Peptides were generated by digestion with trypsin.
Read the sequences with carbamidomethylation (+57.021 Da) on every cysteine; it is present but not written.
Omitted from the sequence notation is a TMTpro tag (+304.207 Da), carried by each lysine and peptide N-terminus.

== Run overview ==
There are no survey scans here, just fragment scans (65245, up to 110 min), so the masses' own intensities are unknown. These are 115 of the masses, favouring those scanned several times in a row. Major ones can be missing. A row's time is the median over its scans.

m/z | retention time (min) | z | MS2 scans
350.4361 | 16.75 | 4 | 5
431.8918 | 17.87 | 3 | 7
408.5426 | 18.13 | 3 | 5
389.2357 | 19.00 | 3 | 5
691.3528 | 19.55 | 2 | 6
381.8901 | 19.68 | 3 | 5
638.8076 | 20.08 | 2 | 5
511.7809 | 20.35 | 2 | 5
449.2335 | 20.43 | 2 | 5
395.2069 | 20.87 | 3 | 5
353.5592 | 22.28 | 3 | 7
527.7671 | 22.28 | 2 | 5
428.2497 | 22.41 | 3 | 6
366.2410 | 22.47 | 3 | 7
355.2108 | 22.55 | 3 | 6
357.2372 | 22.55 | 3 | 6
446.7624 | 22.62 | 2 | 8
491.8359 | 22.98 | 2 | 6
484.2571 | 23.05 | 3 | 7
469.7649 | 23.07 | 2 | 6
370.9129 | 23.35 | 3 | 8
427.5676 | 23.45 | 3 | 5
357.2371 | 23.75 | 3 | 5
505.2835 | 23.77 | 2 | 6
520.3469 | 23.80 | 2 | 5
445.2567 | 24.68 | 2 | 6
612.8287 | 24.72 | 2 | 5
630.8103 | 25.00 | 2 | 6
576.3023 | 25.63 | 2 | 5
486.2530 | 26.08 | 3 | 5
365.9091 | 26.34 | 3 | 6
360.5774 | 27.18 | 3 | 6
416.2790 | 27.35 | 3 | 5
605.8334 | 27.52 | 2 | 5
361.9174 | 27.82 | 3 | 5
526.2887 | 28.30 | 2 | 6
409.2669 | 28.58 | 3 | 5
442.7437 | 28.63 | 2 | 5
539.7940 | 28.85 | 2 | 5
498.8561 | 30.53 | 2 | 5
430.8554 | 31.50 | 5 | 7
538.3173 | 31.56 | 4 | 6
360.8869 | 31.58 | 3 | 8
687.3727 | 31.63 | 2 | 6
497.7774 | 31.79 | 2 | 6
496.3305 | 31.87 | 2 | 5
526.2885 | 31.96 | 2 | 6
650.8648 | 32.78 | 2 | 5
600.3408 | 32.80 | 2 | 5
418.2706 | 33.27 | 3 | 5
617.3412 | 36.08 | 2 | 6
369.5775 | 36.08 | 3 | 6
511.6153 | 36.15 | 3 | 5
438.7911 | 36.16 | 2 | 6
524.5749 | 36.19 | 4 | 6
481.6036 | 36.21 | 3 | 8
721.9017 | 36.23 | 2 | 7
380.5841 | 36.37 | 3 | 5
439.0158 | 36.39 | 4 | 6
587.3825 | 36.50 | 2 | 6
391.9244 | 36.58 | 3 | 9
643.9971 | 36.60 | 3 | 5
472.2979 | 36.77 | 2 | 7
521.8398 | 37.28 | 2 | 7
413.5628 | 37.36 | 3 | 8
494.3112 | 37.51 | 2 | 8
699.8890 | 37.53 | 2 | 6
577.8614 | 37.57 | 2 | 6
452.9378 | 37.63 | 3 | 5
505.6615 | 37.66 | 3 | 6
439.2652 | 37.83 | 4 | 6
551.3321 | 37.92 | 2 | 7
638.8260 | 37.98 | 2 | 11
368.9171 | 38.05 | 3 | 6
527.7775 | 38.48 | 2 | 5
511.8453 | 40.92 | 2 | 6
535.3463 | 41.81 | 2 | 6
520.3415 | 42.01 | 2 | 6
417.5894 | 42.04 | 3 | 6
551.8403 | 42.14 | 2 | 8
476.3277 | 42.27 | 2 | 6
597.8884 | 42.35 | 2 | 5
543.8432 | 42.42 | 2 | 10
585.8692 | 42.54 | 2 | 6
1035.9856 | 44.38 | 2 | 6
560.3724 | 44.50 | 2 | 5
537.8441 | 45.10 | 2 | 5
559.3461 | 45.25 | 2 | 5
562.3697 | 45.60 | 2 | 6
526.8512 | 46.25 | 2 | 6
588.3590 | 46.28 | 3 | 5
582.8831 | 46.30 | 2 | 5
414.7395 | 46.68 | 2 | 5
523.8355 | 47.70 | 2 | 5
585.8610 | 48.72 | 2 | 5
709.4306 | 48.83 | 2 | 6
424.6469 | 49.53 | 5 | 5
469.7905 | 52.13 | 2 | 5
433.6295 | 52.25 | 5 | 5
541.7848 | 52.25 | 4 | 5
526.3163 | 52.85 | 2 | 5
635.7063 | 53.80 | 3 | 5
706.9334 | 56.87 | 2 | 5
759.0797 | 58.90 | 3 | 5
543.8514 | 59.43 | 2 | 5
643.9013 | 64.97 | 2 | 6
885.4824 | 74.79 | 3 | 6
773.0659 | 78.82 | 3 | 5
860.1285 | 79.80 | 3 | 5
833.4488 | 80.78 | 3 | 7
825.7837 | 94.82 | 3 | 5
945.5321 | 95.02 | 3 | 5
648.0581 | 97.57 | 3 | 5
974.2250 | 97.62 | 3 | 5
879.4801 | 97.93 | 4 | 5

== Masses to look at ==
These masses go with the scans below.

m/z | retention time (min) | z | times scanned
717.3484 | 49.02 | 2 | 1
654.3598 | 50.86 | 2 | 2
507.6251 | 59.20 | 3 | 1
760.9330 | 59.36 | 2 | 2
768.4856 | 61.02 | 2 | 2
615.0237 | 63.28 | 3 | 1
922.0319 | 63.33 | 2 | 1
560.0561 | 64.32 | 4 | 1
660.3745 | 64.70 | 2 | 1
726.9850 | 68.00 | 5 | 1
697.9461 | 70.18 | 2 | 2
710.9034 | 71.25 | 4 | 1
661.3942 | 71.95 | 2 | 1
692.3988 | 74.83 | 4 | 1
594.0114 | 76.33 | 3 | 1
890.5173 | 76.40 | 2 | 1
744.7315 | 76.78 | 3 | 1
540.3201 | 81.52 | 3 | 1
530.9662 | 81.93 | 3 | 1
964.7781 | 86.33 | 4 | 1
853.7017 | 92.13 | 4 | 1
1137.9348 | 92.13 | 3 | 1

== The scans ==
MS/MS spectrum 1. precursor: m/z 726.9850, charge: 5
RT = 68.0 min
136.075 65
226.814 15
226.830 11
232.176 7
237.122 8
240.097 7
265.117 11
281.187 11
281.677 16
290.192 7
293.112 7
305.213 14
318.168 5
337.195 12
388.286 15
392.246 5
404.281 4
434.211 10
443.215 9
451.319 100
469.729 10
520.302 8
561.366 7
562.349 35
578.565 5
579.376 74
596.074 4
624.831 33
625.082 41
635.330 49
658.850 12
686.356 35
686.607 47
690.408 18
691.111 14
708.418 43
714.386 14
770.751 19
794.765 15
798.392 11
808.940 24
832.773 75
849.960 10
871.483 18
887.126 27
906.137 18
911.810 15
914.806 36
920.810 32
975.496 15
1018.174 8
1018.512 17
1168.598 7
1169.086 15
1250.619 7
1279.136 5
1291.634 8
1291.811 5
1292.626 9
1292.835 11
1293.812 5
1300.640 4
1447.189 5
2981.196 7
Proposed peptide: SQDYSAIKDVFRPGHADYTYEQK (99%)
What each peak is:
136.075 65 <immonium Y>
226.814 15 <unknown>
226.830 11 <unknown>
232.176 7 <unknown>
237.122 8 <internal YT-28>
240.097 7 <unknown>
265.117 11 <internal YT>
281.187 11 <unknown>
281.677 16 <y2-17^2>
290.192 7 <y2^2>
293.112 7 <internal YE>
305.213 14 <whole tag>
318.168 5 <unknown>
337.195 12 <unknown>
388.286 15 <unknown>
392.246 5 <b1>
404.281 4 <unknown>
434.211 10 <unknown>
443.215 9 <unknown>
451.319 100 <y1>
469.729 10 <unknown>
520.302 8 <b2>
561.366 7 <y2-18>
562.349 35 <y2-17>
578.565 5 <unknown>
579.376 74 <y2>
596.074 4 <unknown>
624.831 33 <unknown>
625.082 41 <unknown>
635.330 49 <b3>
658.850 12 <unknown>
686.356 35 <unknown>
686.607 47 <unknown>
690.408 18 <y3-18>
691.111 14 <unknown>
708.418 43 <y3>
714.386 14 <unknown>
770.751 19 <b15^3>
794.765 15 <unknown>
798.392 11 <b4>
808.940 24 <b9^2>
832.773 75 <b17^3>
849.960 10 <b10-17^2>
871.483 18 <y4>
887.126 27 <b18^3>
906.137 18 <unknown>
911.810 15 <unknown>
914.806 36 <unknown>
920.810 32 <b19^3>
975.496 15 <unknown>
1018.174 8 <b21^3>
1018.512 17 <b21^3+i>
1168.598 7 <unknown>
1169.086 15 <unknown>
1250.619 7 <y7>
1279.136 5 <unknown>
1291.634 8 <unknown>
1291.811 5 <unknown>
1292.626 9 <unknown>
1292.835 11 <unknown>
1293.812 5 <unknown>
1300.640 4 <unknown>
1447.189 5 <unknown>
2981.196 7 <unknown>

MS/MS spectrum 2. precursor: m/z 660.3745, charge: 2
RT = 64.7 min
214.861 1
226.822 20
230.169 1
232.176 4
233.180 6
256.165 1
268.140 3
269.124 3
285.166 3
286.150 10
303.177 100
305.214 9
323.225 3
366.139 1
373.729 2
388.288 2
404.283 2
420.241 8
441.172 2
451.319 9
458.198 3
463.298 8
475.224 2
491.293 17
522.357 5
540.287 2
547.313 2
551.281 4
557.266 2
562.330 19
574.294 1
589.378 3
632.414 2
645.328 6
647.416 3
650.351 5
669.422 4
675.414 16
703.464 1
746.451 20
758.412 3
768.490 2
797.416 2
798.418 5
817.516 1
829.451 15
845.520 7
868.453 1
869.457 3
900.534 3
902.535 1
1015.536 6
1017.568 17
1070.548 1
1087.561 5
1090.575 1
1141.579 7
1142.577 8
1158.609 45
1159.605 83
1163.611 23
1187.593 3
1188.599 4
Proposed peptide: WAIAVGDQR (99%)
What each peak is:
214.861 1 <unknown>
226.822 20 <unknown>
230.169 1 <unknown>
232.176 4 <unknown>
233.180 6 <unknown>
256.165 1 <internal AIA>
268.140 3 <unknown>
269.124 3 <unknown>
285.166 3 <y2-18>
286.150 10 <y2-17>
303.177 100 <y2>
305.214 9 <whole tag>
323.225 3 <unknown>
366.139 1 <unknown>
373.729 2 <unknown>
388.288 2 <unknown>
404.283 2 <unknown>
420.241 8 <unknown>
441.172 2 <unknown>
451.319 9 <unknown>
458.198 3 <y4-17>
463.298 8 <a1>
475.224 2 <y4>
491.293 17 <b1>
522.357 5 <unknown>
540.287 2 <unknown>
547.313 2 <unknown>
551.281 4 <unknown>
557.266 2 <y5-17>
562.330 19 <b2>
574.294 1 <y5>
589.378 3 <unknown>
632.414 2 <unknown>
645.328 6 <y6>
647.416 3 <a3>
650.351 5 <unknown>
669.422 4 <unknown>
675.414 16 <b3>
703.464 1 <unknown>
746.451 20 <b4>
758.412 3 <y7>
768.490 2 <unknown>
797.416 2 <unknown>
798.418 5 <unknown>
817.516 1 <unknown>
829.451 15 <y8>
845.520 7 <b5>
868.453 1 <unknown>
869.457 3 <unknown>
900.534 3 <unknown>
902.535 1 <b6>
1015.536 6 <unknown>
1017.568 17 <b7>
1070.548 1 <unknown>
1087.561 5 <unknown>
1090.575 1 <unknown>
1141.579 7 <unknown>
1142.577 8 <unknown>
1158.609 45 <unknown>
1159.605 83 <unknown>
1163.611 23 <unknown>
1187.593 3 <unknown>
1188.599 4 <unknown>

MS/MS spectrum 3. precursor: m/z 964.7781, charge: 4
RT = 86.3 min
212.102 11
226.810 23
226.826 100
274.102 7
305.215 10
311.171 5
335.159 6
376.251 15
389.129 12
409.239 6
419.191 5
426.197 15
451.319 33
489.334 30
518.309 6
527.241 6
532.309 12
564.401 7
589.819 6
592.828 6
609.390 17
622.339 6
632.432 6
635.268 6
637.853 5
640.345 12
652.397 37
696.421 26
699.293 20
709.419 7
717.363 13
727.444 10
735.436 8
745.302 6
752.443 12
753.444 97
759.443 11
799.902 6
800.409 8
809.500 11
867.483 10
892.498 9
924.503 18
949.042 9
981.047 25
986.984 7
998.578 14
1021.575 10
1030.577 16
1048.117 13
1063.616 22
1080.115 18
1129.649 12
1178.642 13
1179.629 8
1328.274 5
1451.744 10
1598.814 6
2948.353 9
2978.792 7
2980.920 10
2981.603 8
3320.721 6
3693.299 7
Proposed peptide: AIYTPNVDTGDFVVVINTDKM[Oxidation]ELSGTK (99%)
What each peak is:
212.102 11 <internal PN>
226.810 23 <unknown>
226.826 100 <unknown>
274.102 7 <internal DTG>
305.215 10 <whole tag>
311.171 5 <internal PNV>
335.159 6 <unknown>
376.251 15 <b1>
389.129 12 <internal DTGD>
409.239 6 <unknown>
419.191 5 <internal GDFV>
426.197 15 <internal PNVD>
451.319 33 <y1>
489.334 30 <b2>
518.309 6 <unknown>
527.241 6 <internal PNVDT>
532.309 12 <unknown>
564.401 7 <unknown>
589.819 6 <unknown>
592.828 6 <unknown>
609.390 17 <y3>
622.339 6 <unknown>
632.432 6 <unknown>
635.268 6 <unknown>
637.853 5 <unknown>
640.345 12 <unknown>
652.397 37 <b3>
696.421 26 <y4>
699.293 20 <unknown>
709.419 7 <unknown>
717.363 13 <unknown>
727.444 10 <y8-64^2>
735.436 8 <b4-18>
745.302 6 <unknown>
752.443 12 <unknown>
753.444 97 <b4>
759.443 11 <y8^2>
799.902 6 <unknown>
800.409 8 <unknown>
809.500 11 <y5>
867.483 10 <y10^2>
892.498 9 <unknown>
924.503 18 <y11^2>
949.042 9 <y12-64^2>
981.047 25 <y12^2>
986.984 7 <unknown>
998.578 14 <y13-64^2>
1021.575 10 <y13-18^2>
1030.577 16 <y13^2>
1048.117 13 <y14-64^2>
1063.616 22 <b7>
1080.115 18 <y14^2>
1129.649 12 <y15^2>
1178.642 13 <b8>
1179.629 8 <unknown>
1328.274 5 <unknown>
1451.744 10 <b11>
1598.814 6 <b12>
2948.353 9 <unknown>
2978.792 7 <unknown>
2980.920 10 <unknown>
2981.603 8 <unknown>
3320.721 6 <unknown>
3693.299 7 <unknown>

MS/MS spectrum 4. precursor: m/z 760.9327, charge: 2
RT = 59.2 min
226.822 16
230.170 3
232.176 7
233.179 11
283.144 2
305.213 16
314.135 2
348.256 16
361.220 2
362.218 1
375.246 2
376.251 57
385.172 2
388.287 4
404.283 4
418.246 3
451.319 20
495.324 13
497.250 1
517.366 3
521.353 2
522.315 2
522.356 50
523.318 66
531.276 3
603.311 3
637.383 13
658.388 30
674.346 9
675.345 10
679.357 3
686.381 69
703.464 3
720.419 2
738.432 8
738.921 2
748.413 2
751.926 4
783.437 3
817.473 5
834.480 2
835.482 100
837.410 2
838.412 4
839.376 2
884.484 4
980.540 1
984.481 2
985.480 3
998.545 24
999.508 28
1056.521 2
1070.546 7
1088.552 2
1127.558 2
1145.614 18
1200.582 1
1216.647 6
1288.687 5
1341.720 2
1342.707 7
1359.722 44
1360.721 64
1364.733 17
Proposed peptide: AFYPTDAK (99%)
What each peak is:
226.822 16 <unknown>
230.170 3 <unknown>
232.176 7 <unknown>
233.179 11 <unknown>
283.144 2 <unknown>
305.213 16 <whole tag>
314.135 2 <internal PTD>
348.256 16 <a1>
361.220 2 <unknown>
362.218 1 <unknown>
375.246 2 <unknown>
376.251 57 <b1>
385.172 2 <internal PTDA>
388.287 4 <unknown>
404.283 4 <unknown>
418.246 3 <y5^2>
451.319 20 <y1>
495.324 13 <a2>
497.250 1 <unknown>
517.366 3 <unknown>
521.353 2 <unknown>
522.315 2 <unknown>
522.356 50 <y2>
523.318 66 <b2>
531.276 3 <unknown>
603.311 3 <unknown>
637.383 13 <y3>
658.388 30 <a3>
674.346 9 <unknown>
675.345 10 <unknown>
679.357 3 <unknown>
686.381 69 <b3>
703.464 3 <unknown>
720.419 2 <y4-18>
738.432 8 <y4>
738.921 2 <unknown>
748.413 2 <unknown>
751.926 4 <prec-18^2>
783.437 3 <b4>
817.473 5 <y5-18>
834.480 2 <unknown>
835.482 100 <y5>
837.410 2 <unknown>
838.412 4 <unknown>
839.376 2 <unknown>
884.484 4 <b5>
980.540 1 <y6-18>
984.481 2 <unknown>
985.480 3 <unknown>
998.545 24 <y6>
999.508 28 <b6>
1056.521 2 <unknown>
1070.546 7 <b7>
1088.552 2 <unknown>
1127.558 2 <unknown>
1145.614 18 <y7>
1200.582 1 <unknown>
1216.647 6 <unknown>
1288.687 5 <unknown>
1341.720 2 <unknown>
1342.707 7 <unknown>
1359.722 44 <unknown>
1360.721 64 <unknown>
1364.733 17 <unknown>

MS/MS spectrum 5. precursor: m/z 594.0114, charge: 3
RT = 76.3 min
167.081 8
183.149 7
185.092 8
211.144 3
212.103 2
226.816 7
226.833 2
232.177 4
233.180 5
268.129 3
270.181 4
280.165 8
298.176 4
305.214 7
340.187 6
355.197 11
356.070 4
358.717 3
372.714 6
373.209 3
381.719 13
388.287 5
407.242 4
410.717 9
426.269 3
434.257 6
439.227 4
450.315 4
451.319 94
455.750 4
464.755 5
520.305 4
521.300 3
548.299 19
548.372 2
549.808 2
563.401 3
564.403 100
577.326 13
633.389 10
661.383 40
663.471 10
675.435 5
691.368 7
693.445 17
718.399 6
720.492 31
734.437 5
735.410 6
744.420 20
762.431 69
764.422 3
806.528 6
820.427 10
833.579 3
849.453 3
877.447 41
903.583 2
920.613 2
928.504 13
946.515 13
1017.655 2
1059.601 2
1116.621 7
Proposed peptide: GTGGWGGPLELK (99%)
What each peak is:
167.081 8 <unknown>
183.149 7 <unknown>
185.092 8 <unknown>
211.144 3 <unknown>
212.103 2 <internal GGP>
226.816 7 <unknown>
226.833 2 <unknown>
232.177 4 <unknown>
233.180 5 <unknown>
268.129 3 <unknown>
270.181 4 <unknown>
280.165 8 <unknown>
298.176 4 <unknown>
305.214 7 <whole tag>
340.187 6 <internal PLE>
355.197 11 <unknown>
356.070 4 <unknown>
358.717 3 <unknown>
372.714 6 <unknown>
373.209 3 <unknown>
381.719 13 <unknown>
388.287 5 <unknown>
407.242 4 <unknown>
410.717 9 <unknown>
426.269 3 <unknown>
434.257 6 <unknown>
439.227 4 <unknown>
450.315 4 <unknown>
451.319 94 <y1>
455.750 4 <unknown>
464.755 5 <unknown>
520.305 4 <b3>
521.300 3 <unknown>
548.299 19 <unknown>
548.372 2 <unknown>
549.808 2 <unknown>
563.401 3 <unknown>
564.403 100 <y2>
577.326 13 <b4>
633.389 10 <unknown>
661.383 40 <unknown>
663.471 10 <unknown>
675.435 5 <y3-18>
691.368 7 <unknown>
693.445 17 <y3>
718.399 6 <unknown>
720.492 31 <unknown>
734.437 5 <unknown>
735.410 6 <unknown>
744.420 20 <unknown>
762.431 69 <unknown>
764.422 3 <unknown>
806.528 6 <y4>
820.427 10 <b6>
833.579 3 <unknown>
849.453 3 <a7>
877.447 41 <b7>
903.583 2 <y5>
920.613 2 <unknown>
928.504 13 <unknown>
946.515 13 <unknown>
1017.655 2 <unknown>
1059.601 2 <unknown>
1116.621 7 <unknown>

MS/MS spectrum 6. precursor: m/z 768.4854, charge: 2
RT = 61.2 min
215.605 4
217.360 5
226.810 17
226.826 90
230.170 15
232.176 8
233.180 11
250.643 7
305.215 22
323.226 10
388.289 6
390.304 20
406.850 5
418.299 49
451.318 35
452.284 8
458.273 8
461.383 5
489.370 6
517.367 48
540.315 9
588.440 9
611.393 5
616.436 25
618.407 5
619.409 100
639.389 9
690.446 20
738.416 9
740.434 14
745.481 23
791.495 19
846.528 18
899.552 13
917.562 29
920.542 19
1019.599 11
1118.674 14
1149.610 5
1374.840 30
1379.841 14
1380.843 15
Proposed peptide: LVVETAPAK (99%)
What each peak is:
215.605 4 <unknown>
217.360 5 <unknown>
226.810 17 <unknown>
226.826 90 <unknown>
230.170 15 <unknown>
232.176 8 <unknown>
233.180 11 <unknown>
250.643 7 <unknown>
305.215 22 <whole tag>
323.226 10 <unknown>
388.289 6 <unknown>
390.304 20 <a1>
406.850 5 <unknown>
418.299 49 <b1>
451.318 35 <y1>
452.284 8 <unknown>
458.273 8 <unknown>
461.383 5 <unknown>
489.370 6 <a2>
517.367 48 <b2>
540.315 9 <unknown>
588.440 9 <a3>
611.393 5 <unknown>
616.436 25 <b3>
618.407 5 <unknown>
619.409 100 <y3>
639.389 9 <unknown>
690.446 20 <y4>
738.416 9 <unknown>
740.434 14 <unknown>
745.481 23 <b4>
791.495 19 <y5>
846.528 18 <b5>
899.552 13 <b6-18>
917.562 29 <b6>
920.542 19 <y6>
1019.599 11 <y7>
1118.674 14 <y8>
1149.610 5 <unknown>
1374.840 30 <unknown>
1379.841 14 <unknown>
1380.843 15 <unknown>

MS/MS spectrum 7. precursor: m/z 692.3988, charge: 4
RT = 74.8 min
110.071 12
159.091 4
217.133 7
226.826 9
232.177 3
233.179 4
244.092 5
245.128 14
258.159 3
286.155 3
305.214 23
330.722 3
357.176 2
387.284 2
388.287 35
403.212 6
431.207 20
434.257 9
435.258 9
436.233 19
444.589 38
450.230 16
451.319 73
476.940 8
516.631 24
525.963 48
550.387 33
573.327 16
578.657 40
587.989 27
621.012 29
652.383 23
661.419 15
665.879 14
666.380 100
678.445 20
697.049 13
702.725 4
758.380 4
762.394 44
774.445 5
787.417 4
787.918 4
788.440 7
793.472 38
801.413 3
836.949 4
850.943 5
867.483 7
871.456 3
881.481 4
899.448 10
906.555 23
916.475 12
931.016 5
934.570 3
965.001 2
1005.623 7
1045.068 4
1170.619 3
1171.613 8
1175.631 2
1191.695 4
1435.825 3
Proposed peptide: EVNDHKPFWVIDQVK (99%)
What each peak is:
110.071 12 <immonium H>
159.091 4 <immonium W>
217.133 7 <internal PF-28>
226.826 9 <unknown>
232.177 3 <unknown>
233.179 4 <unknown>
244.092 5 <internal DQ>
245.128 14 <internal PF>
258.159 3 <internal WV-28>
286.155 3 <internal WV>
305.214 23 <whole tag>
330.722 3 <unknown>
357.176 2 <internal IDQ>
387.284 2 <unknown>
388.287 35 <unknown>
403.212 6 <unknown>
431.207 20 <internal PFW>
434.257 9 <b1>
435.258 9 <unknown>
436.233 19 <unknown>
444.589 38 <b6^3>
450.230 16 <b5^2>
451.319 73 <y1>
476.940 8 <b7^3>
516.631 24 <unknown>
525.963 48 <b8^3>
550.387 33 <y2>
573.327 16 <unknown>
578.657 40 <unknown>
587.989 27 <b9^3>
621.012 29 <b10^3>
652.383 23 <unknown>
661.419 15 <y3-17>
665.879 14 <unknown>
666.380 100 <b6^2>
678.445 20 <y3>
697.049 13 <b12^3>
702.725 4 <unknown>
758.380 4 <internal PFWVID>
762.394 44 <b4>
774.445 5 <unknown>
787.417 4 <unknown>
787.918 4 <unknown>
788.440 7 <b8^2>
793.472 38 <y4>
801.413 3 <unknown>
836.949 4 <unknown>
850.943 5 <unknown>
867.483 7 <unknown>
871.456 3 <a5>
881.481 4 <b9^2>
899.448 10 <b5>
906.555 23 <y5>
916.475 12 <unknown>
931.016 5 <b10^2>
934.570 3 <y10^2>
965.001 2 <unknown>
1005.623 7 <y6>
1045.068 4 <b12^2>
1170.619 3 <unknown>
1171.613 8 <unknown>
1175.631 2 <unknown>
1191.695 4 <y7>
1435.825 3 <y9>

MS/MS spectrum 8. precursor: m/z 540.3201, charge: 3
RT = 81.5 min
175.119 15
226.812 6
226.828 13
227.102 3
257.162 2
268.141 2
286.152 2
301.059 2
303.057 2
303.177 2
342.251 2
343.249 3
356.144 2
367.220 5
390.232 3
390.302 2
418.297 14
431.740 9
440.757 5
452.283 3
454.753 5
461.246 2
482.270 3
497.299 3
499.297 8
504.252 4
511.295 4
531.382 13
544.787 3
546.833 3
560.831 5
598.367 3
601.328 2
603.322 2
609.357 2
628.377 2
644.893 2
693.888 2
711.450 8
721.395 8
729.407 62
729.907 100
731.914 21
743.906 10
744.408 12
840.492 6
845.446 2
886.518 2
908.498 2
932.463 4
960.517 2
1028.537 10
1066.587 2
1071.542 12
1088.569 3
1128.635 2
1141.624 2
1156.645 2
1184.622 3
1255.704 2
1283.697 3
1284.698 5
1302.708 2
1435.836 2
Proposed peptide: LIPEELVPVQR and a sodium ion in place of a proton (+21.982 Da), position not fixed by the fragments (90%)
What each peak is:
175.119 15 <y1>
226.812 6 <unknown>
226.828 13 <unknown>
227.102 3 <unknown>
257.162 2 <unknown>
268.141 2 <unknown>
286.152 2 <y2-17>
301.059 2 <unknown>
303.057 2 <unknown>
303.177 2 <y2>
342.251 2 <unknown>
343.249 3 <unknown>
356.144 2 <unknown>
367.220 5 <unknown>
390.232 3 <unknown>
390.302 2 <a1>
418.297 14 <b1>
431.740 9 <unknown>
440.757 5 <unknown>
452.283 3 <unknown>
454.753 5 <unknown>
461.246 2 <unknown>
482.270 3 <y4-17>
497.299 3 <unknown>
499.297 8 <y4>
504.252 4 <unknown>
511.295 4 <unknown>
531.382 13 <b2>
544.787 3 <y9^2>
546.833 3 <unknown>
560.831 5 <unknown>
598.367 3 <y5>
601.328 2 <y10^2>
603.322 2 <unknown>
609.357 2 <unknown>
628.377 2 <unknown>
644.893 2 <unknown>
693.888 2 <unknown>
711.450 8 <y6>
721.395 8 <unknown>
729.407 62 <unknown>
729.907 100 <unknown>
731.914 21 <unknown>
743.906 10 <unknown>
744.408 12 <unknown>
840.492 6 <y7>
845.446 2 <unknown>
886.518 2 <unknown>
908.498 2 <b5>
932.463 4 <unknown>
960.517 2 <unknown>
1028.537 10 <unknown>
1066.587 2 <unknown>
1071.542 12 <y9-17>
1088.569 3 <y9>
1128.635 2 <unknown>
1141.624 2 <unknown>
1156.645 2 <unknown>
1184.622 3 <y10-17>
1255.704 2 <unknown>
1283.697 3 <unknown>
1284.698 5 <unknown>
1302.708 2 <unknown>
1435.836 2 <unknown>

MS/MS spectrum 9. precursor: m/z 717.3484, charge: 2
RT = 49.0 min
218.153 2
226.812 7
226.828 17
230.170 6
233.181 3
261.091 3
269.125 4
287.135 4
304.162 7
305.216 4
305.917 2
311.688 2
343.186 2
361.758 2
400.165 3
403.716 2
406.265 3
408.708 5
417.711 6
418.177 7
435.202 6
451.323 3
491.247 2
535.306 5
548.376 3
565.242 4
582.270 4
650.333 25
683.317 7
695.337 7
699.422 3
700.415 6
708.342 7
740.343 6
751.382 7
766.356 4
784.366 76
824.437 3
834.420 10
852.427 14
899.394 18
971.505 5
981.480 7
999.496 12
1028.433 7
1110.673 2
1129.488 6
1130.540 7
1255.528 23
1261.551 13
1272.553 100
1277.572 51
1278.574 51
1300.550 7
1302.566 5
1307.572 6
Proposed peptide: TEDTTFMER (99%)
What each peak is:
218.153 2 <unknown>
226.812 7 <unknown>
226.828 17 <unknown>
230.170 6 <unknown>
233.181 3 <unknown>
261.091 3 <unknown>
269.125 4 <unknown>
287.135 4 <y2-17>
304.162 7 <y2>
305.216 4 <whole tag>
305.917 2 <unknown>
311.688 2 <unknown>
343.186 2 <unknown>
361.758 2 <unknown>
400.165 3 <unknown>
403.716 2 <unknown>
406.265 3 <b1>
408.708 5 <unknown>
417.711 6 <unknown>
418.177 7 <y3-17>
435.202 6 <y3>
451.323 3 <unknown>
491.247 2 <unknown>
535.306 5 <b2>
548.376 3 <unknown>
565.242 4 <y4-17>
582.270 4 <y4>
650.333 25 <b3>
683.317 7 <y5>
695.337 7 <unknown>
699.422 3 <unknown>
700.415 6 <unknown>
708.342 7 <prec-18^2>
740.343 6 <unknown>
751.382 7 <b4>
766.356 4 <y6-18>
784.366 76 <y6>
824.437 3 <a5>
834.420 10 <b5-18>
852.427 14 <b5>
899.394 18 <y7>
971.505 5 <a6>
981.480 7 <b6-18>
999.496 12 <b6>
1028.433 7 <y8>
1110.673 2 <unknown>
1129.488 6 <unknown>
1130.540 7 <b7>
1255.528 23 <unknown>
1261.551 13 <unknown>
1272.553 100 <unknown>
1277.572 51 <unknown>
1278.574 51 <unknown>
1300.550 7 <unknown>
1302.566 5 <unknown>
1307.572 6 <unknown>

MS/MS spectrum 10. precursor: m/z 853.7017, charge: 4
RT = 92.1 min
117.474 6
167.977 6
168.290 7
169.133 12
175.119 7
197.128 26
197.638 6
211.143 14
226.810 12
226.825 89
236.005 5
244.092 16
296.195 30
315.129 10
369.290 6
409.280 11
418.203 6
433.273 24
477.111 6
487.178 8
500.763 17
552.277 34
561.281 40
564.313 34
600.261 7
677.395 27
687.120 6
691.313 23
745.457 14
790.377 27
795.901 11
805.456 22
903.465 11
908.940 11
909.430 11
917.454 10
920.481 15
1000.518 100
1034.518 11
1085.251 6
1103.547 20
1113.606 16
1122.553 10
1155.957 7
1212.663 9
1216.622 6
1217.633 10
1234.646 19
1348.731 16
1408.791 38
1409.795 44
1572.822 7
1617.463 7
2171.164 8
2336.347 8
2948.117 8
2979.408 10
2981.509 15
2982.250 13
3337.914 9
Proposed peptide: QMLQDNSLLNENEAVPVVLPLVSWQDR (99%)
What each peak is:
117.474 6 <unknown>
167.977 6 <unknown>
168.290 7 <unknown>
169.133 12 <internal VP-28>
175.119 7 <y1>
197.128 26 <internal VP>
197.638 6 <unknown>
211.143 14 <internal LP>
226.810 12 <unknown>
226.825 89 <unknown>
236.005 5 <unknown>
244.092 16 <internal QD>
296.195 30 <internal VPV>
315.129 10 <internal NEA>
369.290 6 <unknown>
409.280 11 <internal PVVL>
418.203 6 <y3>
433.273 24 <b1>
477.111 6 <unknown>
487.178 8 <internal NENE>
500.763 17 <y8^2>
552.277 34 <unknown>
561.281 40 <unknown>
564.313 34 <b2>
600.261 7 <unknown>
677.395 27 <b3>
687.120 6 <unknown>
691.313 23 <y5>
745.457 14 <unknown>
790.377 27 <y6>
795.901 11 <unknown>
805.456 22 <b4>
903.465 11 <y7>
908.940 11 <unknown>
909.430 11 <unknown>
917.454 10 <unknown>
920.481 15 <b5>
1000.518 100 <y8>
1034.518 11 <b6>
1085.251 6 <unknown>
1103.547 20 <b7-18>
1113.606 16 <y9>
1122.553 10 <unknown>
1155.957 7 <unknown>
1212.663 9 <y10>
1216.622 6 <b8-18>
1217.633 10 <unknown>
1234.646 19 <b8>
1348.731 16 <unknown>
1408.791 38 <y12>
1409.795 44 <y12+i>
1572.822 7 <unknown>
1617.463 7 <unknown>
2171.164 8 <unknown>
2336.347 8 <unknown>
2948.117 8 <unknown>
2979.408 10 <unknown>
2981.509 15 <unknown>
2982.250 13 <unknown>
3337.914 9 <unknown>

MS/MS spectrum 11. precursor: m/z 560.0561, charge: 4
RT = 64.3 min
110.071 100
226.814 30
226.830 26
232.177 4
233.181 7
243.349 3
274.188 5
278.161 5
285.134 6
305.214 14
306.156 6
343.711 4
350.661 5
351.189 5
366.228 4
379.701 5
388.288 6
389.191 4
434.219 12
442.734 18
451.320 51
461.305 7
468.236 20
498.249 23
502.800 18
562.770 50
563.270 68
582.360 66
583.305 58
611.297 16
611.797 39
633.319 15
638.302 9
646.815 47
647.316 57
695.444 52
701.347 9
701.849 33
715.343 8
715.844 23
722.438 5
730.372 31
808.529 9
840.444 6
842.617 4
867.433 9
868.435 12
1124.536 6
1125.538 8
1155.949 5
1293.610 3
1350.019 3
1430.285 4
Proposed peptide: YDFHQEPAHILMK (99%)
What each peak is:
110.071 100 <immonium H>
226.814 30 <unknown>
226.830 26 <unknown>
232.177 4 <unknown>
233.181 7 <unknown>
243.349 3 <unknown>
274.188 5 <unknown>
278.161 5 <unknown>
285.134 6 <internal FH>
305.214 14 <whole tag>
306.156 6 <internal PAH>
343.711 4 <unknown>
350.661 5 <unknown>
351.189 5 <unknown>
366.228 4 <unknown>
379.701 5 <unknown>
388.288 6 <unknown>
389.191 4 <unknown>
434.219 12 <b4^2>
442.734 18 <unknown>
451.320 51 <y1>
461.305 7 <unknown>
468.236 20 <unknown>
498.249 23 <b5^2>
502.800 18 <unknown>
562.770 50 <b6^2>
563.270 68 <b6^2+i>
582.360 66 <y2>
583.305 58 <b2>
611.297 16 <b7^2>
611.797 39 <unknown>
633.319 15 <unknown>
638.302 9 <b8-17^2>
646.815 47 <b8^2>
647.316 57 <b8^2+i>
695.444 52 <y3>
701.347 9 <unknown>
701.849 33 <unknown>
715.343 8 <b9^2>
715.844 23 <unknown>
722.438 5 <unknown>
730.372 31 <b3>
808.529 9 <y4>
840.444 6 <unknown>
842.617 4 <unknown>
867.433 9 <b4>
868.435 12 <unknown>
1124.536 6 <b6>
1125.538 8 <b6+i>
1155.949 5 <unknown>
1293.610 3 <unknown>
1350.019 3 <unknown>
1430.285 4 <unknown>

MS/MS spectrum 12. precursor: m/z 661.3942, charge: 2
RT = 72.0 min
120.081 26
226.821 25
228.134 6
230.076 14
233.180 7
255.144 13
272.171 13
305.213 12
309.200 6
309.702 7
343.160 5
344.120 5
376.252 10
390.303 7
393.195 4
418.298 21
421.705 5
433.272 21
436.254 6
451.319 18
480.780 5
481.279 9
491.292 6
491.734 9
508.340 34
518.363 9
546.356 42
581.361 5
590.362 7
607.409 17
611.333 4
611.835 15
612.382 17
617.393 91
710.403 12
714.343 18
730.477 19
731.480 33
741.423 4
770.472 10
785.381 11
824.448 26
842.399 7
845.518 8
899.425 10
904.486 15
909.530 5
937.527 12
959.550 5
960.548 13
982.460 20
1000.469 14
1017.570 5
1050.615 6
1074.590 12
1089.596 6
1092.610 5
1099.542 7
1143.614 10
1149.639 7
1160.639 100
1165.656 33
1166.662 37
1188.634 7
Proposed peptide: IYENILPR (99%)
What each peak is:
120.081 26 <unknown>
226.821 25 <unknown>
228.134 6 <unknown>
230.076 14 <unknown>
233.180 7 <unknown>
255.144 13 <y2-17>
272.171 13 <y2>
305.213 12 <whole tag>
309.200 6 <unknown>
309.702 7 <unknown>
343.160 5 <unknown>
344.120 5 <unknown>
376.252 10 <unknown>
390.303 7 <a1>
393.195 4 <unknown>
418.298 21 <b1>
421.705 5 <unknown>
433.272 21 <unknown>
436.254 6 <unknown>
451.319 18 <unknown>
480.780 5 <unknown>
481.279 9 <unknown>
491.292 6 <unknown>
491.734 9 <unknown>
508.340 34 <unknown>
518.363 9 <unknown>
546.356 42 <unknown>
581.361 5 <b2>
590.362 7 <unknown>
607.409 17 <unknown>
611.333 4 <unknown>
611.835 15 <unknown>
612.382 17 <y5>
617.393 91 <unknown>
710.403 12 <b3>
714.343 18 <unknown>
730.477 19 <unknown>
731.480 33 <unknown>
741.423 4 <y6>
770.472 10 <unknown>
785.381 11 <unknown>
824.448 26 <b4>
842.399 7 <unknown>
845.518 8 <unknown>
899.425 10 <unknown>
904.486 15 <y7>
909.530 5 <a5>
937.527 12 <b5>
959.550 5 <unknown>
960.548 13 <unknown>
982.460 20 <unknown>
1000.469 14 <unknown>
1017.570 5 <unknown>
1050.615 6 <b6>
1074.590 12 <unknown>
1089.596 6 <unknown>
1092.610 5 <unknown>
1099.542 7 <unknown>
1143.614 10 <unknown>
1149.639 7 <unknown>
1160.639 100 <unknown>
1165.656 33 <unknown>
1166.662 37 <unknown>
1188.634 7 <unknown>
Further peaks fit a co-eluting peptide: MYDAGGTVIYVGK, charge 3, m/z 661.37; its peaks: y1 451.319, y2 508.340, y3 607.409, b3 714.343, y4 770.472, b4 785.381, b5 842.399, b6 899.425, b7 1000.469, b8 1099.542

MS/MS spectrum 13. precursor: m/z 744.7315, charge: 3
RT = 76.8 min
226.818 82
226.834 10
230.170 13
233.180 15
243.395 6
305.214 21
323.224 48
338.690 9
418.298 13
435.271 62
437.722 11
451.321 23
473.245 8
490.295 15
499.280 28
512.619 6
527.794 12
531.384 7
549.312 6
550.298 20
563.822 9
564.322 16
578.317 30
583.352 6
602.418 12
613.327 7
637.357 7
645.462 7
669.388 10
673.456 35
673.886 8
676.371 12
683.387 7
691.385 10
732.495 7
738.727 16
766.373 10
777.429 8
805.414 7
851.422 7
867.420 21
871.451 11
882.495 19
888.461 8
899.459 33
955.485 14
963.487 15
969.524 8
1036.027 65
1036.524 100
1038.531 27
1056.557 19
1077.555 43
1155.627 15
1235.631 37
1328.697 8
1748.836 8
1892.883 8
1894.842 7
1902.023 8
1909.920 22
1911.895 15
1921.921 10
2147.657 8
Proposed peptide: NAWESAIVSSPHVFVAGR picked at isotope +1 (90%)
What each peak is:
226.818 82 <unknown>
226.834 10 <unknown>
230.170 13 <unknown>
233.180 15 <unknown>
243.395 6 <unknown>
305.214 21 <whole tag>
323.224 48 <unknown>
338.690 9 <unknown>
418.298 13 <unknown>
435.271 62 <unknown>
437.722 11 <unknown>
451.321 23 <unknown>
473.245 8 <unknown>
490.295 15 <b2>
499.280 28 <unknown>
512.619 6 <unknown>
527.794 12 <unknown>
531.384 7 <unknown>
549.312 6 <y5>
550.298 20 <unknown>
563.822 9 <unknown>
564.322 16 <unknown>
578.317 30 <y11^2>
583.352 6 <unknown>
602.418 12 <unknown>
613.327 7 <unknown>
637.357 7 <unknown>
645.462 7 <unknown>
669.388 10 <unknown>
673.456 35 <unknown>
673.886 8 <unknown>
676.371 12 <b3>
683.387 7 <unknown>
691.385 10 <unknown>
732.495 7 <unknown>
738.727 16 <prec-17^3>
766.373 10 <unknown>
777.429 8 <unknown>
805.414 7 <b4>
851.422 7 <unknown>
867.420 21 <unknown>
871.451 11 <y16^2>
882.495 19 <y8>
888.461 8 <unknown>
899.459 33 <unknown>
955.485 14 <unknown>
963.487 15 <b6>
969.524 8 <y9>
1036.027 65 <unknown>
1036.524 100 <unknown>
1038.531 27 <unknown>
1056.557 19 <y10>
1077.555 43 <unknown>
1155.627 15 <y11>
1235.631 37 <unknown>
1328.697 8 <unknown>
1748.836 8 <unknown>
1892.883 8 <unknown>
1894.842 7 <unknown>
1902.023 8 <unknown>
1909.920 22 <unknown>
1911.895 15 <unknown>
1921.921 10 <unknown>
2147.657 8 <unknown>

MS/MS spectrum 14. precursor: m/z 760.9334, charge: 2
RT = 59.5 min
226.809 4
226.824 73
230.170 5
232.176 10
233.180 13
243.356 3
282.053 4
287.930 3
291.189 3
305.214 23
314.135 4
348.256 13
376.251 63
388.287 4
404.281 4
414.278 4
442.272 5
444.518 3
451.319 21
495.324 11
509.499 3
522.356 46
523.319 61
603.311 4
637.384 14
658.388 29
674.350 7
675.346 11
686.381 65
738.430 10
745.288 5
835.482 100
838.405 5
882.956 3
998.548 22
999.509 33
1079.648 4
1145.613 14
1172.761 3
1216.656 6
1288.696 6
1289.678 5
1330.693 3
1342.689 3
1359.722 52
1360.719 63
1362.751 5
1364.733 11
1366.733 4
Same precursor as scan 4 and at about the same time. The peaks in common include scan 4's b6, y1, y2, y3, y4, y5, y6 and y7.
Proposed peptide: AFYPTDAK (99%)
What each peak is:
226.809 4 <unknown>
226.824 73 <unknown>
230.170 5 <unknown>
232.176 10 <unknown>
233.180 13 <unknown>
243.356 3 <unknown>
282.053 4 <unknown>
287.930 3 <unknown>
291.189 3 <unknown>
305.214 23 <whole tag>
314.135 4 <internal PTD>
348.256 13 <a1>
376.251 63 <b1>
388.287 4 <unknown>
404.281 4 <unknown>
414.278 4 <unknown>
442.272 5 <unknown>
444.518 3 <unknown>
451.319 21 <y1>
495.324 11 <a2>
509.499 3 <unknown>
522.356 46 <y2>
523.319 61 <b2>
603.311 4 <unknown>
637.384 14 <y3>
658.388 29 <a3>
674.350 7 <unknown>
675.346 11 <unknown>
686.381 65 <b3>
738.430 10 <y4>
745.288 5 <unknown>
835.482 100 <y5>
838.405 5 <unknown>
882.956 3 <unknown>
998.548 22 <y6>
999.509 33 <b6>
1079.648 4 <unknown>
1145.613 14 <y7>
1172.761 3 <unknown>
1216.656 6 <unknown>
1288.696 6 <unknown>
1289.678 5 <unknown>
1330.693 3 <unknown>
1342.689 3 <unknown>
1359.722 52 <unknown>
1360.719 63 <unknown>
1362.751 5 <unknown>
1364.733 11 <unknown>
1366.733 4 <unknown>

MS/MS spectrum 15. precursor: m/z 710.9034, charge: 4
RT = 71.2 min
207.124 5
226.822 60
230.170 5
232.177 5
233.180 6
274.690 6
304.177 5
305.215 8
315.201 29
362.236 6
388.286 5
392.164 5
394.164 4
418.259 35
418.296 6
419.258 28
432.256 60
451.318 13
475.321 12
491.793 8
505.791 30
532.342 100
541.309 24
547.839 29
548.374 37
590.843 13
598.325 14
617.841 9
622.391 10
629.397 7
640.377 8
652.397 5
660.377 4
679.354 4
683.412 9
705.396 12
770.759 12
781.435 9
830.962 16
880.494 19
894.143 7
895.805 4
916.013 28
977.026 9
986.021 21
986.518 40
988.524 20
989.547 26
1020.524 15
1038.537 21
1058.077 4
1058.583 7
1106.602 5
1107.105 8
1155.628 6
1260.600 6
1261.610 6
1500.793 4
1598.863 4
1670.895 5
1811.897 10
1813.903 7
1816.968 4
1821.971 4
Proposed peptide: NLPPHFAVVVLDRDENTAPK (99%)
What each peak is:
207.124 5 <unknown>
226.822 60 <unknown>
230.170 5 <unknown>
232.177 5 <unknown>
233.180 6 <unknown>
274.690 6 <y2^2>
304.177 5 <unknown>
305.215 8 <whole tag>
315.201 29 <unknown>
362.236 6 <unknown>
388.286 5 <unknown>
392.164 5 <unknown>
394.164 4 <unknown>
418.259 35 <unknown>
418.296 6 <unknown>
419.258 28 <b1>
432.256 60 <b5^2>
451.318 13 <y1>
475.321 12 <unknown>
491.793 8 <unknown>
505.791 30 <b6^2>
532.342 100 <b2>
541.309 24 <b7^2>
547.839 29 <unknown>
548.374 37 <y2>
590.843 13 <b8^2>
598.325 14 <unknown>
617.841 9 <y8^2>
622.391 10 <unknown>
629.397 7 <b3>
640.377 8 <b9^2>
652.397 5 <unknown>
660.377 4 <unknown>
679.354 4 <unknown>
683.412 9 <unknown>
705.396 12 <unknown>
770.759 12 <unknown>
781.435 9 <y11^2>
830.962 16 <y12^2>
880.494 19 <y13^2>
894.143 7 <unknown>
895.805 4 <unknown>
916.013 28 <y14^2>
977.026 9 <unknown>
986.021 21 <unknown>
986.518 40 <unknown>
988.524 20 <unknown>
989.547 26 <y15^2>
1020.524 15 <unknown>
1038.537 21 <unknown>
1058.077 4 <y16^2>
1058.583 7 <y16^2+i>
1106.602 5 <y17^2>
1107.105 8 <y17^2+i>
1155.628 6 <unknown>
1260.600 6 <unknown>
1261.610 6 <unknown>
1500.793 4 <unknown>
1598.863 4 <unknown>
1670.895 5 <unknown>
1811.897 10 <unknown>
1813.903 7 <unknown>
1816.968 4 <unknown>
1821.971 4 <unknown>

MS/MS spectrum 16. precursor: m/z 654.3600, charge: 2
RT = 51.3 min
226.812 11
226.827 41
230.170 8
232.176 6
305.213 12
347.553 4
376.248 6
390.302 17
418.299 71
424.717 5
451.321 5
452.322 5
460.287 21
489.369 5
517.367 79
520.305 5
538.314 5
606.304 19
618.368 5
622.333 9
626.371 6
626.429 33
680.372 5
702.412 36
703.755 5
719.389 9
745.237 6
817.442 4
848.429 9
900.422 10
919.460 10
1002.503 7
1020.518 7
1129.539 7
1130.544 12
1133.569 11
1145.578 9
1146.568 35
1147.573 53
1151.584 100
Proposed peptide: GEDLEATIR (99%)
What each peak is:
226.812 11 <unknown>
226.827 41 <unknown>
230.170 8 <unknown>
232.176 6 <unknown>
305.213 12 <whole tag>
347.553 4 <unknown>
376.248 6 <unknown>
390.302 17 <unknown>
418.299 71 <unknown>
424.717 5 <unknown>
451.321 5 <unknown>
452.322 5 <unknown>
460.287 21 <y4>
489.369 5 <unknown>
517.367 79 <unknown>
520.305 5 <unknown>
538.314 5 <unknown>
606.304 19 <b3>
618.368 5 <unknown>
622.333 9 <unknown>
626.371 6 <unknown>
626.429 33 <unknown>
680.372 5 <unknown>
702.412 36 <y6>
703.755 5 <unknown>
719.389 9 <b4>
745.237 6 <unknown>
817.442 4 <y7>
848.429 9 <b5>
900.422 10 <unknown>
919.460 10 <b6>
1002.503 7 <b7-18>
1020.518 7 <b7>
1129.539 7 <unknown>
1130.544 12 <unknown>
1133.569 11 <unknown>
1145.578 9 <unknown>
1146.568 35 <unknown>
1147.573 53 <unknown>
1151.584 100 <unknown>

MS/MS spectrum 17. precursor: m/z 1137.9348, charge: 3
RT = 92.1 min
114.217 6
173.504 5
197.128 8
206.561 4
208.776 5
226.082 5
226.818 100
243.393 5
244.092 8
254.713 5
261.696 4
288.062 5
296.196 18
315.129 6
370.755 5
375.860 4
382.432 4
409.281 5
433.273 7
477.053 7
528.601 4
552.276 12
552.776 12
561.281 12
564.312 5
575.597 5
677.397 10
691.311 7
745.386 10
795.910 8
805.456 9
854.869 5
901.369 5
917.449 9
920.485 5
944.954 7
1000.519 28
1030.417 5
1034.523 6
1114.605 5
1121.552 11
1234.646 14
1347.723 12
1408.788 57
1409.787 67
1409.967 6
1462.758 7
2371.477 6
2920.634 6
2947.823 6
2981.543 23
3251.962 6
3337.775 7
The same neutral mass as scan 10, in a different charge state and at about the same time. Shared peaks include that scan's b3, b4, b5, b6, b8, y5, y8 and y12.
Proposed peptide: QMLQDNSLLNENEAVPVVLPLVSWQDR (90%)
What each peak is:
114.217 6 <unknown>
173.504 5 <unknown>
197.128 8 <unknown>
206.561 4 <unknown>
208.776 5 <unknown>
226.082 5 <unknown>
226.818 100 <unknown>
243.393 5 <unknown>
244.092 8 <unknown>
254.713 5 <unknown>
261.696 4 <unknown>
288.062 5 <unknown>
296.196 18 <internal VPV>
315.129 6 <internal NEA>
370.755 5 <unknown>
375.860 4 <unknown>
382.432 4 <unknown>
409.281 5 <internal PVVL>
433.273 7 <b1>
477.053 7 <unknown>
528.601 4 <unknown>
552.276 12 <unknown>
552.776 12 <unknown>
561.281 12 <unknown>
564.312 5 <b2>
575.597 5 <unknown>
677.397 10 <b3>
691.311 7 <y5>
745.386 10 <unknown>
795.910 8 <unknown>
805.456 9 <b4>
854.869 5 <unknown>
901.369 5 <unknown>
917.449 9 <unknown>
920.485 5 <b5>
944.954 7 <unknown>
1000.519 28 <y8>
1030.417 5 <unknown>
1034.523 6 <b6>
1114.605 5 <unknown>
1121.552 11 <b7>
1234.646 14 <b8>
1347.723 12 <b9>
1408.788 57 <y12>
1409.787 67 <y12+i>
1409.967 6 <unknown>
1462.758 7 <unknown>
2371.477 6 <unknown>
2920.634 6 <unknown>
2947.823 6 <unknown>
2981.543 23 <unknown>
3251.962 6 <unknown>
3337.775 7 <unknown>

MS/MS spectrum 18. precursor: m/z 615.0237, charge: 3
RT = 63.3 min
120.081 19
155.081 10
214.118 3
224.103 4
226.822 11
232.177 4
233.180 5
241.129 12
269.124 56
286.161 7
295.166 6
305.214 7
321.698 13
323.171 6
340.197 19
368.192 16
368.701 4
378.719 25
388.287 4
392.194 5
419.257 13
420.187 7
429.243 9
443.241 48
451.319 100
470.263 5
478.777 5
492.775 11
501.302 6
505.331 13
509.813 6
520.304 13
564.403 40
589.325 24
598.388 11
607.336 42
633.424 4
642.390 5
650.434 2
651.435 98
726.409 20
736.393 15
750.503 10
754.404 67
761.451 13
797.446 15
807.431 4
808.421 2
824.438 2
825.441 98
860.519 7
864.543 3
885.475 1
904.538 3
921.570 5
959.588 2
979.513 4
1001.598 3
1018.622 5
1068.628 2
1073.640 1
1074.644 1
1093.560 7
Proposed peptide: NTSFAPGNVSIK (99%)
What each peak is:
120.081 19 <immonium F>
155.081 10 <internal PG>
214.118 3 <internal NV>
224.103 4 <unknown>
226.822 11 <unknown>
232.177 4 <unknown>
233.180 5 <unknown>
241.129 12 <unknown>
269.124 56 <internal PGN>
286.161 7 <unknown>
295.166 6 <unknown>
305.214 7 <whole tag>
321.698 13 <unknown>
323.171 6 <unknown>
340.197 19 <unknown>
368.192 16 <internal PGNV>
368.701 4 <unknown>
378.719 25 <unknown>
388.287 4 <unknown>
392.194 5 <unknown>
419.257 13 <b1>
420.187 7 <unknown>
429.243 9 <unknown>
443.241 48 <unknown>
451.319 100 <y1>
470.263 5 <unknown>
478.777 5 <unknown>
492.775 11 <unknown>
501.302 6 <y7-17^2>
505.331 13 <unknown>
509.813 6 <y7^2>
520.304 13 <b2>
564.403 40 <y2>
589.325 24 <b3-18>
598.388 11 <unknown>
607.336 42 <b3>
633.424 4 <y3-18>
642.390 5 <unknown>
650.434 2 <unknown>
651.435 98 <y3>
726.409 20 <a4>
736.393 15 <b4-18>
750.503 10 <y4>
754.404 67 <b4>
761.451 13 <unknown>
797.446 15 <a5>
807.431 4 <b5-18>
808.421 2 <b5-17>
824.438 2 <unknown>
825.441 98 <b5>
860.519 7 <unknown>
864.543 3 <y5>
885.475 1 <unknown>
904.538 3 <y6-17>
921.570 5 <y6>
959.588 2 <unknown>
979.513 4 <b7>
1001.598 3 <y7-17>
1018.622 5 <y7>
1068.628 2 <unknown>
1073.640 1 <unknown>
1074.644 1 <unknown>
1093.560 7 <b8>

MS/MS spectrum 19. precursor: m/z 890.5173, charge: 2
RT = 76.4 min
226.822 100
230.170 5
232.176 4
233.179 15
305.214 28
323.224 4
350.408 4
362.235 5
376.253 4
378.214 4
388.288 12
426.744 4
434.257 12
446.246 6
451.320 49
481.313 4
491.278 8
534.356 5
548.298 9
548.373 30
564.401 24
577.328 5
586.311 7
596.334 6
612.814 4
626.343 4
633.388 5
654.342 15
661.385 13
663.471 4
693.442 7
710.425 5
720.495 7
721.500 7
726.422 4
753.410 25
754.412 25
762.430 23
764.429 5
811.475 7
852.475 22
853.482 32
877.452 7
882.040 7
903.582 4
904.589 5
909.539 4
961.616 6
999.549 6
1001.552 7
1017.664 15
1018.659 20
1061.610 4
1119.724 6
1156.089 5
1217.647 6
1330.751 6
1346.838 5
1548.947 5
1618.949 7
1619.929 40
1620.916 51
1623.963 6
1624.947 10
The same neutral mass as scan 5, at another charge and at about the same time. Recurring here: that scan's b4, b7, y1, y2, y3 and y5.
Proposed peptide: GTGGWGGPLELK (90%)
What each peak is:
226.822 100 <unknown>
230.170 5 <unknown>
232.176 4 <unknown>
233.179 15 <unknown>
305.214 28 <whole tag>
323.224 4 <unknown>
350.408 4 <unknown>
362.235 5 <b1>
376.253 4 <unknown>
378.214 4 <unknown>
388.288 12 <unknown>
426.744 4 <unknown>
434.257 12 <unknown>
446.246 6 <unknown>
451.320 49 <y1>
481.313 4 <unknown>
491.278 8 <unknown>
534.356 5 <unknown>
548.298 9 <unknown>
548.373 30 <unknown>
564.401 24 <y2>
577.328 5 <b4>
586.311 7 <unknown>
596.334 6 <unknown>
612.814 4 <unknown>
626.343 4 <unknown>
633.388 5 <unknown>
654.342 15 <unknown>
661.385 13 <unknown>
663.471 4 <unknown>
693.442 7 <y3>
710.425 5 <unknown>
720.495 7 <unknown>
721.500 7 <unknown>
726.422 4 <unknown>
753.410 25 <unknown>
754.412 25 <unknown>
762.430 23 <unknown>
764.429 5 <unknown>
811.475 7 <unknown>
852.475 22 <unknown>
853.482 32 <unknown>
877.452 7 <b7>
882.040 7 <unknown>
903.582 4 <y5>
904.589 5 <unknown>
909.539 4 <unknown>
961.616 6 <unknown>
999.549 6 <unknown>
1001.552 7 <unknown>
1017.664 15 <unknown>
1018.659 20 <unknown>
1061.610 4 <unknown>
1119.724 6 <unknown>
1156.089 5 <unknown>
1217.647 6 <unknown>
1330.751 6 <unknown>
1346.838 5 <unknown>
1548.947 5 <unknown>
1618.949 7 <unknown>
1619.929 40 <unknown>
1620.916 51 <unknown>
1623.963 6 <unknown>
1624.947 10 <unknown>
Further peaks fit a co-eluting peptide: EGGLTPSLGVLK, charge 2, m/z 890.05; its peaks: b2 491.278, b3 548.298, b4 661.385, y3 663.471, y4 720.495, b5 762.430, y7 1017.664

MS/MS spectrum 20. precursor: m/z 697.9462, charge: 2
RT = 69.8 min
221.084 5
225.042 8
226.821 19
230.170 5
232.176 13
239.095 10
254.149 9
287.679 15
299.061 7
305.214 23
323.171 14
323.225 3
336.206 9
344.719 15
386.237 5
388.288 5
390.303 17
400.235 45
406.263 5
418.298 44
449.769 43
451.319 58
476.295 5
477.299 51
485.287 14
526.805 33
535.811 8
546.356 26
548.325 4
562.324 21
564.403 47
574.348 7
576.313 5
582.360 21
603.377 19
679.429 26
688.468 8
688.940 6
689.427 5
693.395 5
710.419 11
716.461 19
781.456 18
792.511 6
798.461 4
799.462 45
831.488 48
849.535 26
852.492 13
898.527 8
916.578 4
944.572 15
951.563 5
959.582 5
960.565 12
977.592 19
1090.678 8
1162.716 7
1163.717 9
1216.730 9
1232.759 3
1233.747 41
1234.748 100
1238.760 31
Proposed peptide: LQGIDLK (90%) or LQGLDLK (5%)
The sequence fits with Ile and with Leu.
What each peak is under the best match:
221.084 5 <unknown>
225.042 8 <unknown>
226.821 19 <unknown>
230.170 5 <unknown>
232.176 13 <unknown>
239.095 10 <unknown>
254.149 9 <unknown>
287.679 15 <unknown>
299.061 7 <unknown>
305.214 23 <whole tag>
323.171 14 <unknown>
323.225 3 <unknown>
336.206 9 <unknown>
344.719 15 <unknown>
386.237 5 <unknown>
388.288 5 <unknown>
390.303 17 <a1>
400.235 45 <unknown>
406.263 5 <unknown>
418.298 44 <b1>
449.769 43 <unknown>
451.319 58 <y1>
476.295 5 <unknown>
477.299 51 <unknown>
485.287 14 <unknown>
526.805 33 <unknown>
535.811 8 <unknown>
546.356 26 <b2>
548.325 4 <unknown>
562.324 21 <unknown>
564.403 47 <y2>
574.348 7 <unknown>
576.313 5 <unknown>
582.360 21 <unknown>
603.377 19 <b3>
679.429 26 <y3>
688.468 8 <a4>
688.940 6 <prec-18^2>
689.427 5 <prec-17^2>
693.395 5 <unknown>
710.419 11 <unknown>
716.461 19 <b4>
781.456 18 <unknown>
792.511 6 <y4>
798.461 4 <unknown>
799.462 45 <unknown>
831.488 48 <b5>
849.535 26 <y5>
852.492 13 <unknown>
898.527 8 <unknown>
916.578 4 <a6>
944.572 15 <b6>
951.563 5 <unknown>
959.582 5 <y6-18>
960.565 12 <y6-17>
977.592 19 <y6>
1090.678 8 <unknown>
1162.716 7 <unknown>
1163.717 9 <unknown>
1216.730 9 <unknown>
1232.759 3 <unknown>
1233.747 41 <unknown>
1234.748 100 <unknown>
1238.760 31 <unknown>
Further peaks fit a co-eluting peptide: TAPPQVATAVAAQMK, charge 3, m/z 698.07; its peaks: b2 477.299, b3 574.348, y2 582.360, y3 710.419, y4 781.456, b5 799.462, y5 852.492, b6 898.527, y6 951.563

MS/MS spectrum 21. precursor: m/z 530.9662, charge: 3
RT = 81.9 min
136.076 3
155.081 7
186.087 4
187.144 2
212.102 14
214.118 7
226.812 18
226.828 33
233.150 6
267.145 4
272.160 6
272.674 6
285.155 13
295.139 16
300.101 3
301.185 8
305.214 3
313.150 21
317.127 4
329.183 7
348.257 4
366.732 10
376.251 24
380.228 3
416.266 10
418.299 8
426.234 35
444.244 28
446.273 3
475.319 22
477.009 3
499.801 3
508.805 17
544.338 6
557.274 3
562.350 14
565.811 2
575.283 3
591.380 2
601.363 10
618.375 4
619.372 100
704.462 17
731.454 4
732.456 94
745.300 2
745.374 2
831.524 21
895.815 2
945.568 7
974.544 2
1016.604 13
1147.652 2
Proposed peptide: AVSGLVNAMPGGTI (99%)
What each peak is:
136.076 3 <unknown>
155.081 7 <internal PG>
186.087 4 <internal NA>
187.144 2 <unknown>
212.102 14 <internal PGG>
214.118 7 <internal VN>
226.812 18 <unknown>
226.828 33 <unknown>
233.150 6 <y2>
267.145 4 <unknown>
272.160 6 <y3-18>
272.674 6 <unknown>
285.155 13 <internal VNA>
295.139 16 <unknown>
300.101 3 <unknown>
301.185 8 <unknown>
305.214 3 <whole tag>
313.150 21 <internal PGGT>
317.127 4 <internal NAM>
329.183 7 <y4-18>
348.257 4 <a1>
366.732 10 <unknown>
376.251 24 <b1>
380.228 3 <unknown>
416.266 10 <unknown>
418.299 8 <unknown>
426.234 35 <y5-18>
444.244 28 <y5>
446.273 3 <unknown>
475.319 22 <b2>
477.009 3 <unknown>
499.801 3 <unknown>
508.805 17 <unknown>
544.338 6 <b3-18>
557.274 3 <y6-18>
562.350 14 <b3>
565.811 2 <unknown>
575.283 3 <y6>
591.380 2 <a4>
601.363 10 <b4-18>
618.375 4 <unknown>
619.372 100 <b4>
704.462 17 <a5>
731.454 4 <unknown>
732.456 94 <b5>
745.300 2 <unknown>
745.374 2 <unknown>
831.524 21 <b6>
895.815 2 <unknown>
945.568 7 <b7>
974.544 2 <unknown>
1016.604 13 <b8>
1147.652 2 <b9>

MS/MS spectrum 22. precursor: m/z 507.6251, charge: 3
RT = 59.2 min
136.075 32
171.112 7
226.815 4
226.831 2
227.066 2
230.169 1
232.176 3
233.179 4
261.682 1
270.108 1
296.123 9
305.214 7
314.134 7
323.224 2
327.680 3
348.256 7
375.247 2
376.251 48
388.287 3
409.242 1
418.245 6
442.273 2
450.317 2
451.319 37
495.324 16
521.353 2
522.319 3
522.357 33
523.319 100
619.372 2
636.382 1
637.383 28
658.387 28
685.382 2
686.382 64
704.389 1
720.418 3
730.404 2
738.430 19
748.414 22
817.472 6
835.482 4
Same neutral mass as scan 14, in a different charge state and at about the same time. Shared peaks include that scan's b1, b2, b3, y1, y2, y3, y4 and y5.
Proposed peptide: AFYPTDAK (99%)
What each peak is:
136.075 32 <immonium Y>
171.112 7 <unknown>
226.815 4 <unknown>
226.831 2 <unknown>
227.066 2 <unknown>
230.169 1 <unknown>
232.176 3 <unknown>
233.179 4 <unknown>
261.682 1 <y2^2>
270.108 1 <unknown>
296.123 9 <internal PTD-18>
305.214 7 <whole tag>
314.134 7 <internal PTD>
323.224 2 <unknown>
327.680 3 <unknown>
348.256 7 <a1>
375.247 2 <unknown>
376.251 48 <b1>
388.287 3 <unknown>
409.242 1 <y5-18^2>
418.245 6 <y5^2>
442.273 2 <unknown>
450.317 2 <unknown>
451.319 37 <y1>
495.324 16 <a2>
521.353 2 <unknown>
522.319 3 <unknown>
522.357 33 <y2>
523.319 100 <b2>
619.372 2 <y3-18>
636.382 1 <unknown>
637.383 28 <y3>
658.387 28 <a3>
685.382 2 <unknown>
686.382 64 <b3>
704.389 1 <unknown>
720.418 3 <y4-18>
730.404 2 <unknown>
738.430 19 <y4>
748.414 22 <unknown>
817.472 6 <y5-18>
835.482 4 <y5>

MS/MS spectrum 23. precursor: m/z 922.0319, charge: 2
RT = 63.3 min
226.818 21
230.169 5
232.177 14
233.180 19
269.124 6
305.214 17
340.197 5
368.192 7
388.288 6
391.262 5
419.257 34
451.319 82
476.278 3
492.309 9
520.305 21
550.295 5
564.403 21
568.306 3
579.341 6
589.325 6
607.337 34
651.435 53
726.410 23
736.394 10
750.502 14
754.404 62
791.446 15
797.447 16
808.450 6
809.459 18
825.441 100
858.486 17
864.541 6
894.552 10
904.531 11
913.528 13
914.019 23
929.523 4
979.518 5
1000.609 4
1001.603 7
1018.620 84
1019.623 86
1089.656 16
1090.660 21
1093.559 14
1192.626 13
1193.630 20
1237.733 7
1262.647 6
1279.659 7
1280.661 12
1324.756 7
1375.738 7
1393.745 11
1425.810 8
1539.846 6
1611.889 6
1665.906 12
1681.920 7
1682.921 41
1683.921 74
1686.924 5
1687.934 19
The same neutral mass as scan 18, at another charge and at about the same time. Recurring here: scan 18's b7, b8, y1, y2, y3, y4, y5 and y7.
Proposed peptide: NTSFAPGNVSIK (99%)
What each peak is:
226.818 21 <unknown>
230.169 5 <unknown>
232.177 14 <unknown>
233.180 19 <unknown>
269.124 6 <internal PGN>
305.214 17 <whole tag>
340.197 5 <unknown>
368.192 7 <internal PGNV>
388.288 6 <unknown>
391.262 5 <a1>
419.257 34 <b1>
451.319 82 <y1>
476.278 3 <unknown>
492.309 9 <a2>
520.305 21 <b2>
550.295 5 <unknown>
564.403 21 <y2>
568.306 3 <internal PGNVSI>
579.341 6 <a3>
589.325 6 <b3-18>
607.337 34 <b3>
651.435 53 <y3>
726.410 23 <a4>
736.394 10 <b4-18>
750.502 14 <y4>
754.404 62 <b4>
791.446 15 <unknown>
797.447 16 <a5>
808.450 6 <unknown>
809.459 18 <unknown>
825.441 100 <b5>
858.486 17 <unknown>
864.541 6 <y5>
894.552 10 <unknown>
904.531 11 <unknown>
913.528 13 <unknown>
914.019 23 <unknown>
929.523 4 <unknown>
979.518 5 <b7>
1000.609 4 <y7-18>
1001.603 7 <y7-17>
1018.620 84 <y7>
1019.623 86 <y7+i>
1089.656 16 <y8>
1090.660 21 <y8+i>
1093.559 14 <b8>
1192.626 13 <b9>
1193.630 20 <unknown>
1237.733 7 <unknown>
1262.647 6 <unknown>
1279.659 7 <b10>
1280.661 12 <unknown>
1324.756 7 <unknown>
1375.738 7 <unknown>
1393.745 11 <unknown>
1425.810 8 <unknown>
1539.846 6 <unknown>
1611.889 6 <unknown>
1665.906 12 <unknown>
1681.920 7 <unknown>
1682.921 41 <unknown>
1683.921 74 <unknown>
1686.924 5 <unknown>
1687.934 19 <unknown>

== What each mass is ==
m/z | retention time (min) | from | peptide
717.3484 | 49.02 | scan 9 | TEDTTFMER
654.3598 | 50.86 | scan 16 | GEDLEATIR
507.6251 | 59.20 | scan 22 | AFYPTDAK
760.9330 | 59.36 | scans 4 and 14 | AFYPTDAK
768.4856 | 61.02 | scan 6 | LVVETAPAK
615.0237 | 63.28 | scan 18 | NTSFAPGNVSIK
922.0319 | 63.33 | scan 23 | NTSFAPGNVSIK
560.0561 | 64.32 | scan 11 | YDFHQEPAHILMK
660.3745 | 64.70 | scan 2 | WAIAVGDQR
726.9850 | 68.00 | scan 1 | SQDYSAIKDVFRPGHADYTYEQK
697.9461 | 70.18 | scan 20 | LQGIDLK
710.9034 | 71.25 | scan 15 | NLPPHFAVVVLDRDENTAPK
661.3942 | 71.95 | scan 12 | IYENILPR
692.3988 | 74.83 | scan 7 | EVNDHKPFWVIDQVK
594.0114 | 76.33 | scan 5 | GTGGWGGPLELK
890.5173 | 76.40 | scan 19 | GTGGWGGPLELK
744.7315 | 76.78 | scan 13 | NAWESAIVSSPHVFVAGR picked at isotope +1
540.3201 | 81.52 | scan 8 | LIPEELVPVQR and a sodium ion in place of a proton (+21.982 Da), position not fixed by the fragments
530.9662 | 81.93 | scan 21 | AVSGLVNAMPGGTI
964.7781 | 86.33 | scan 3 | AIYTPNVDTGDFVVVINTDKM[Oxidation]ELSGTK
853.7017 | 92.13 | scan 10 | QMLQDNSLLNENEAVPVVLPLVSWQDR
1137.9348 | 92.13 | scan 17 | QMLQDNSLLNENEAVPVVLPLVSWQDR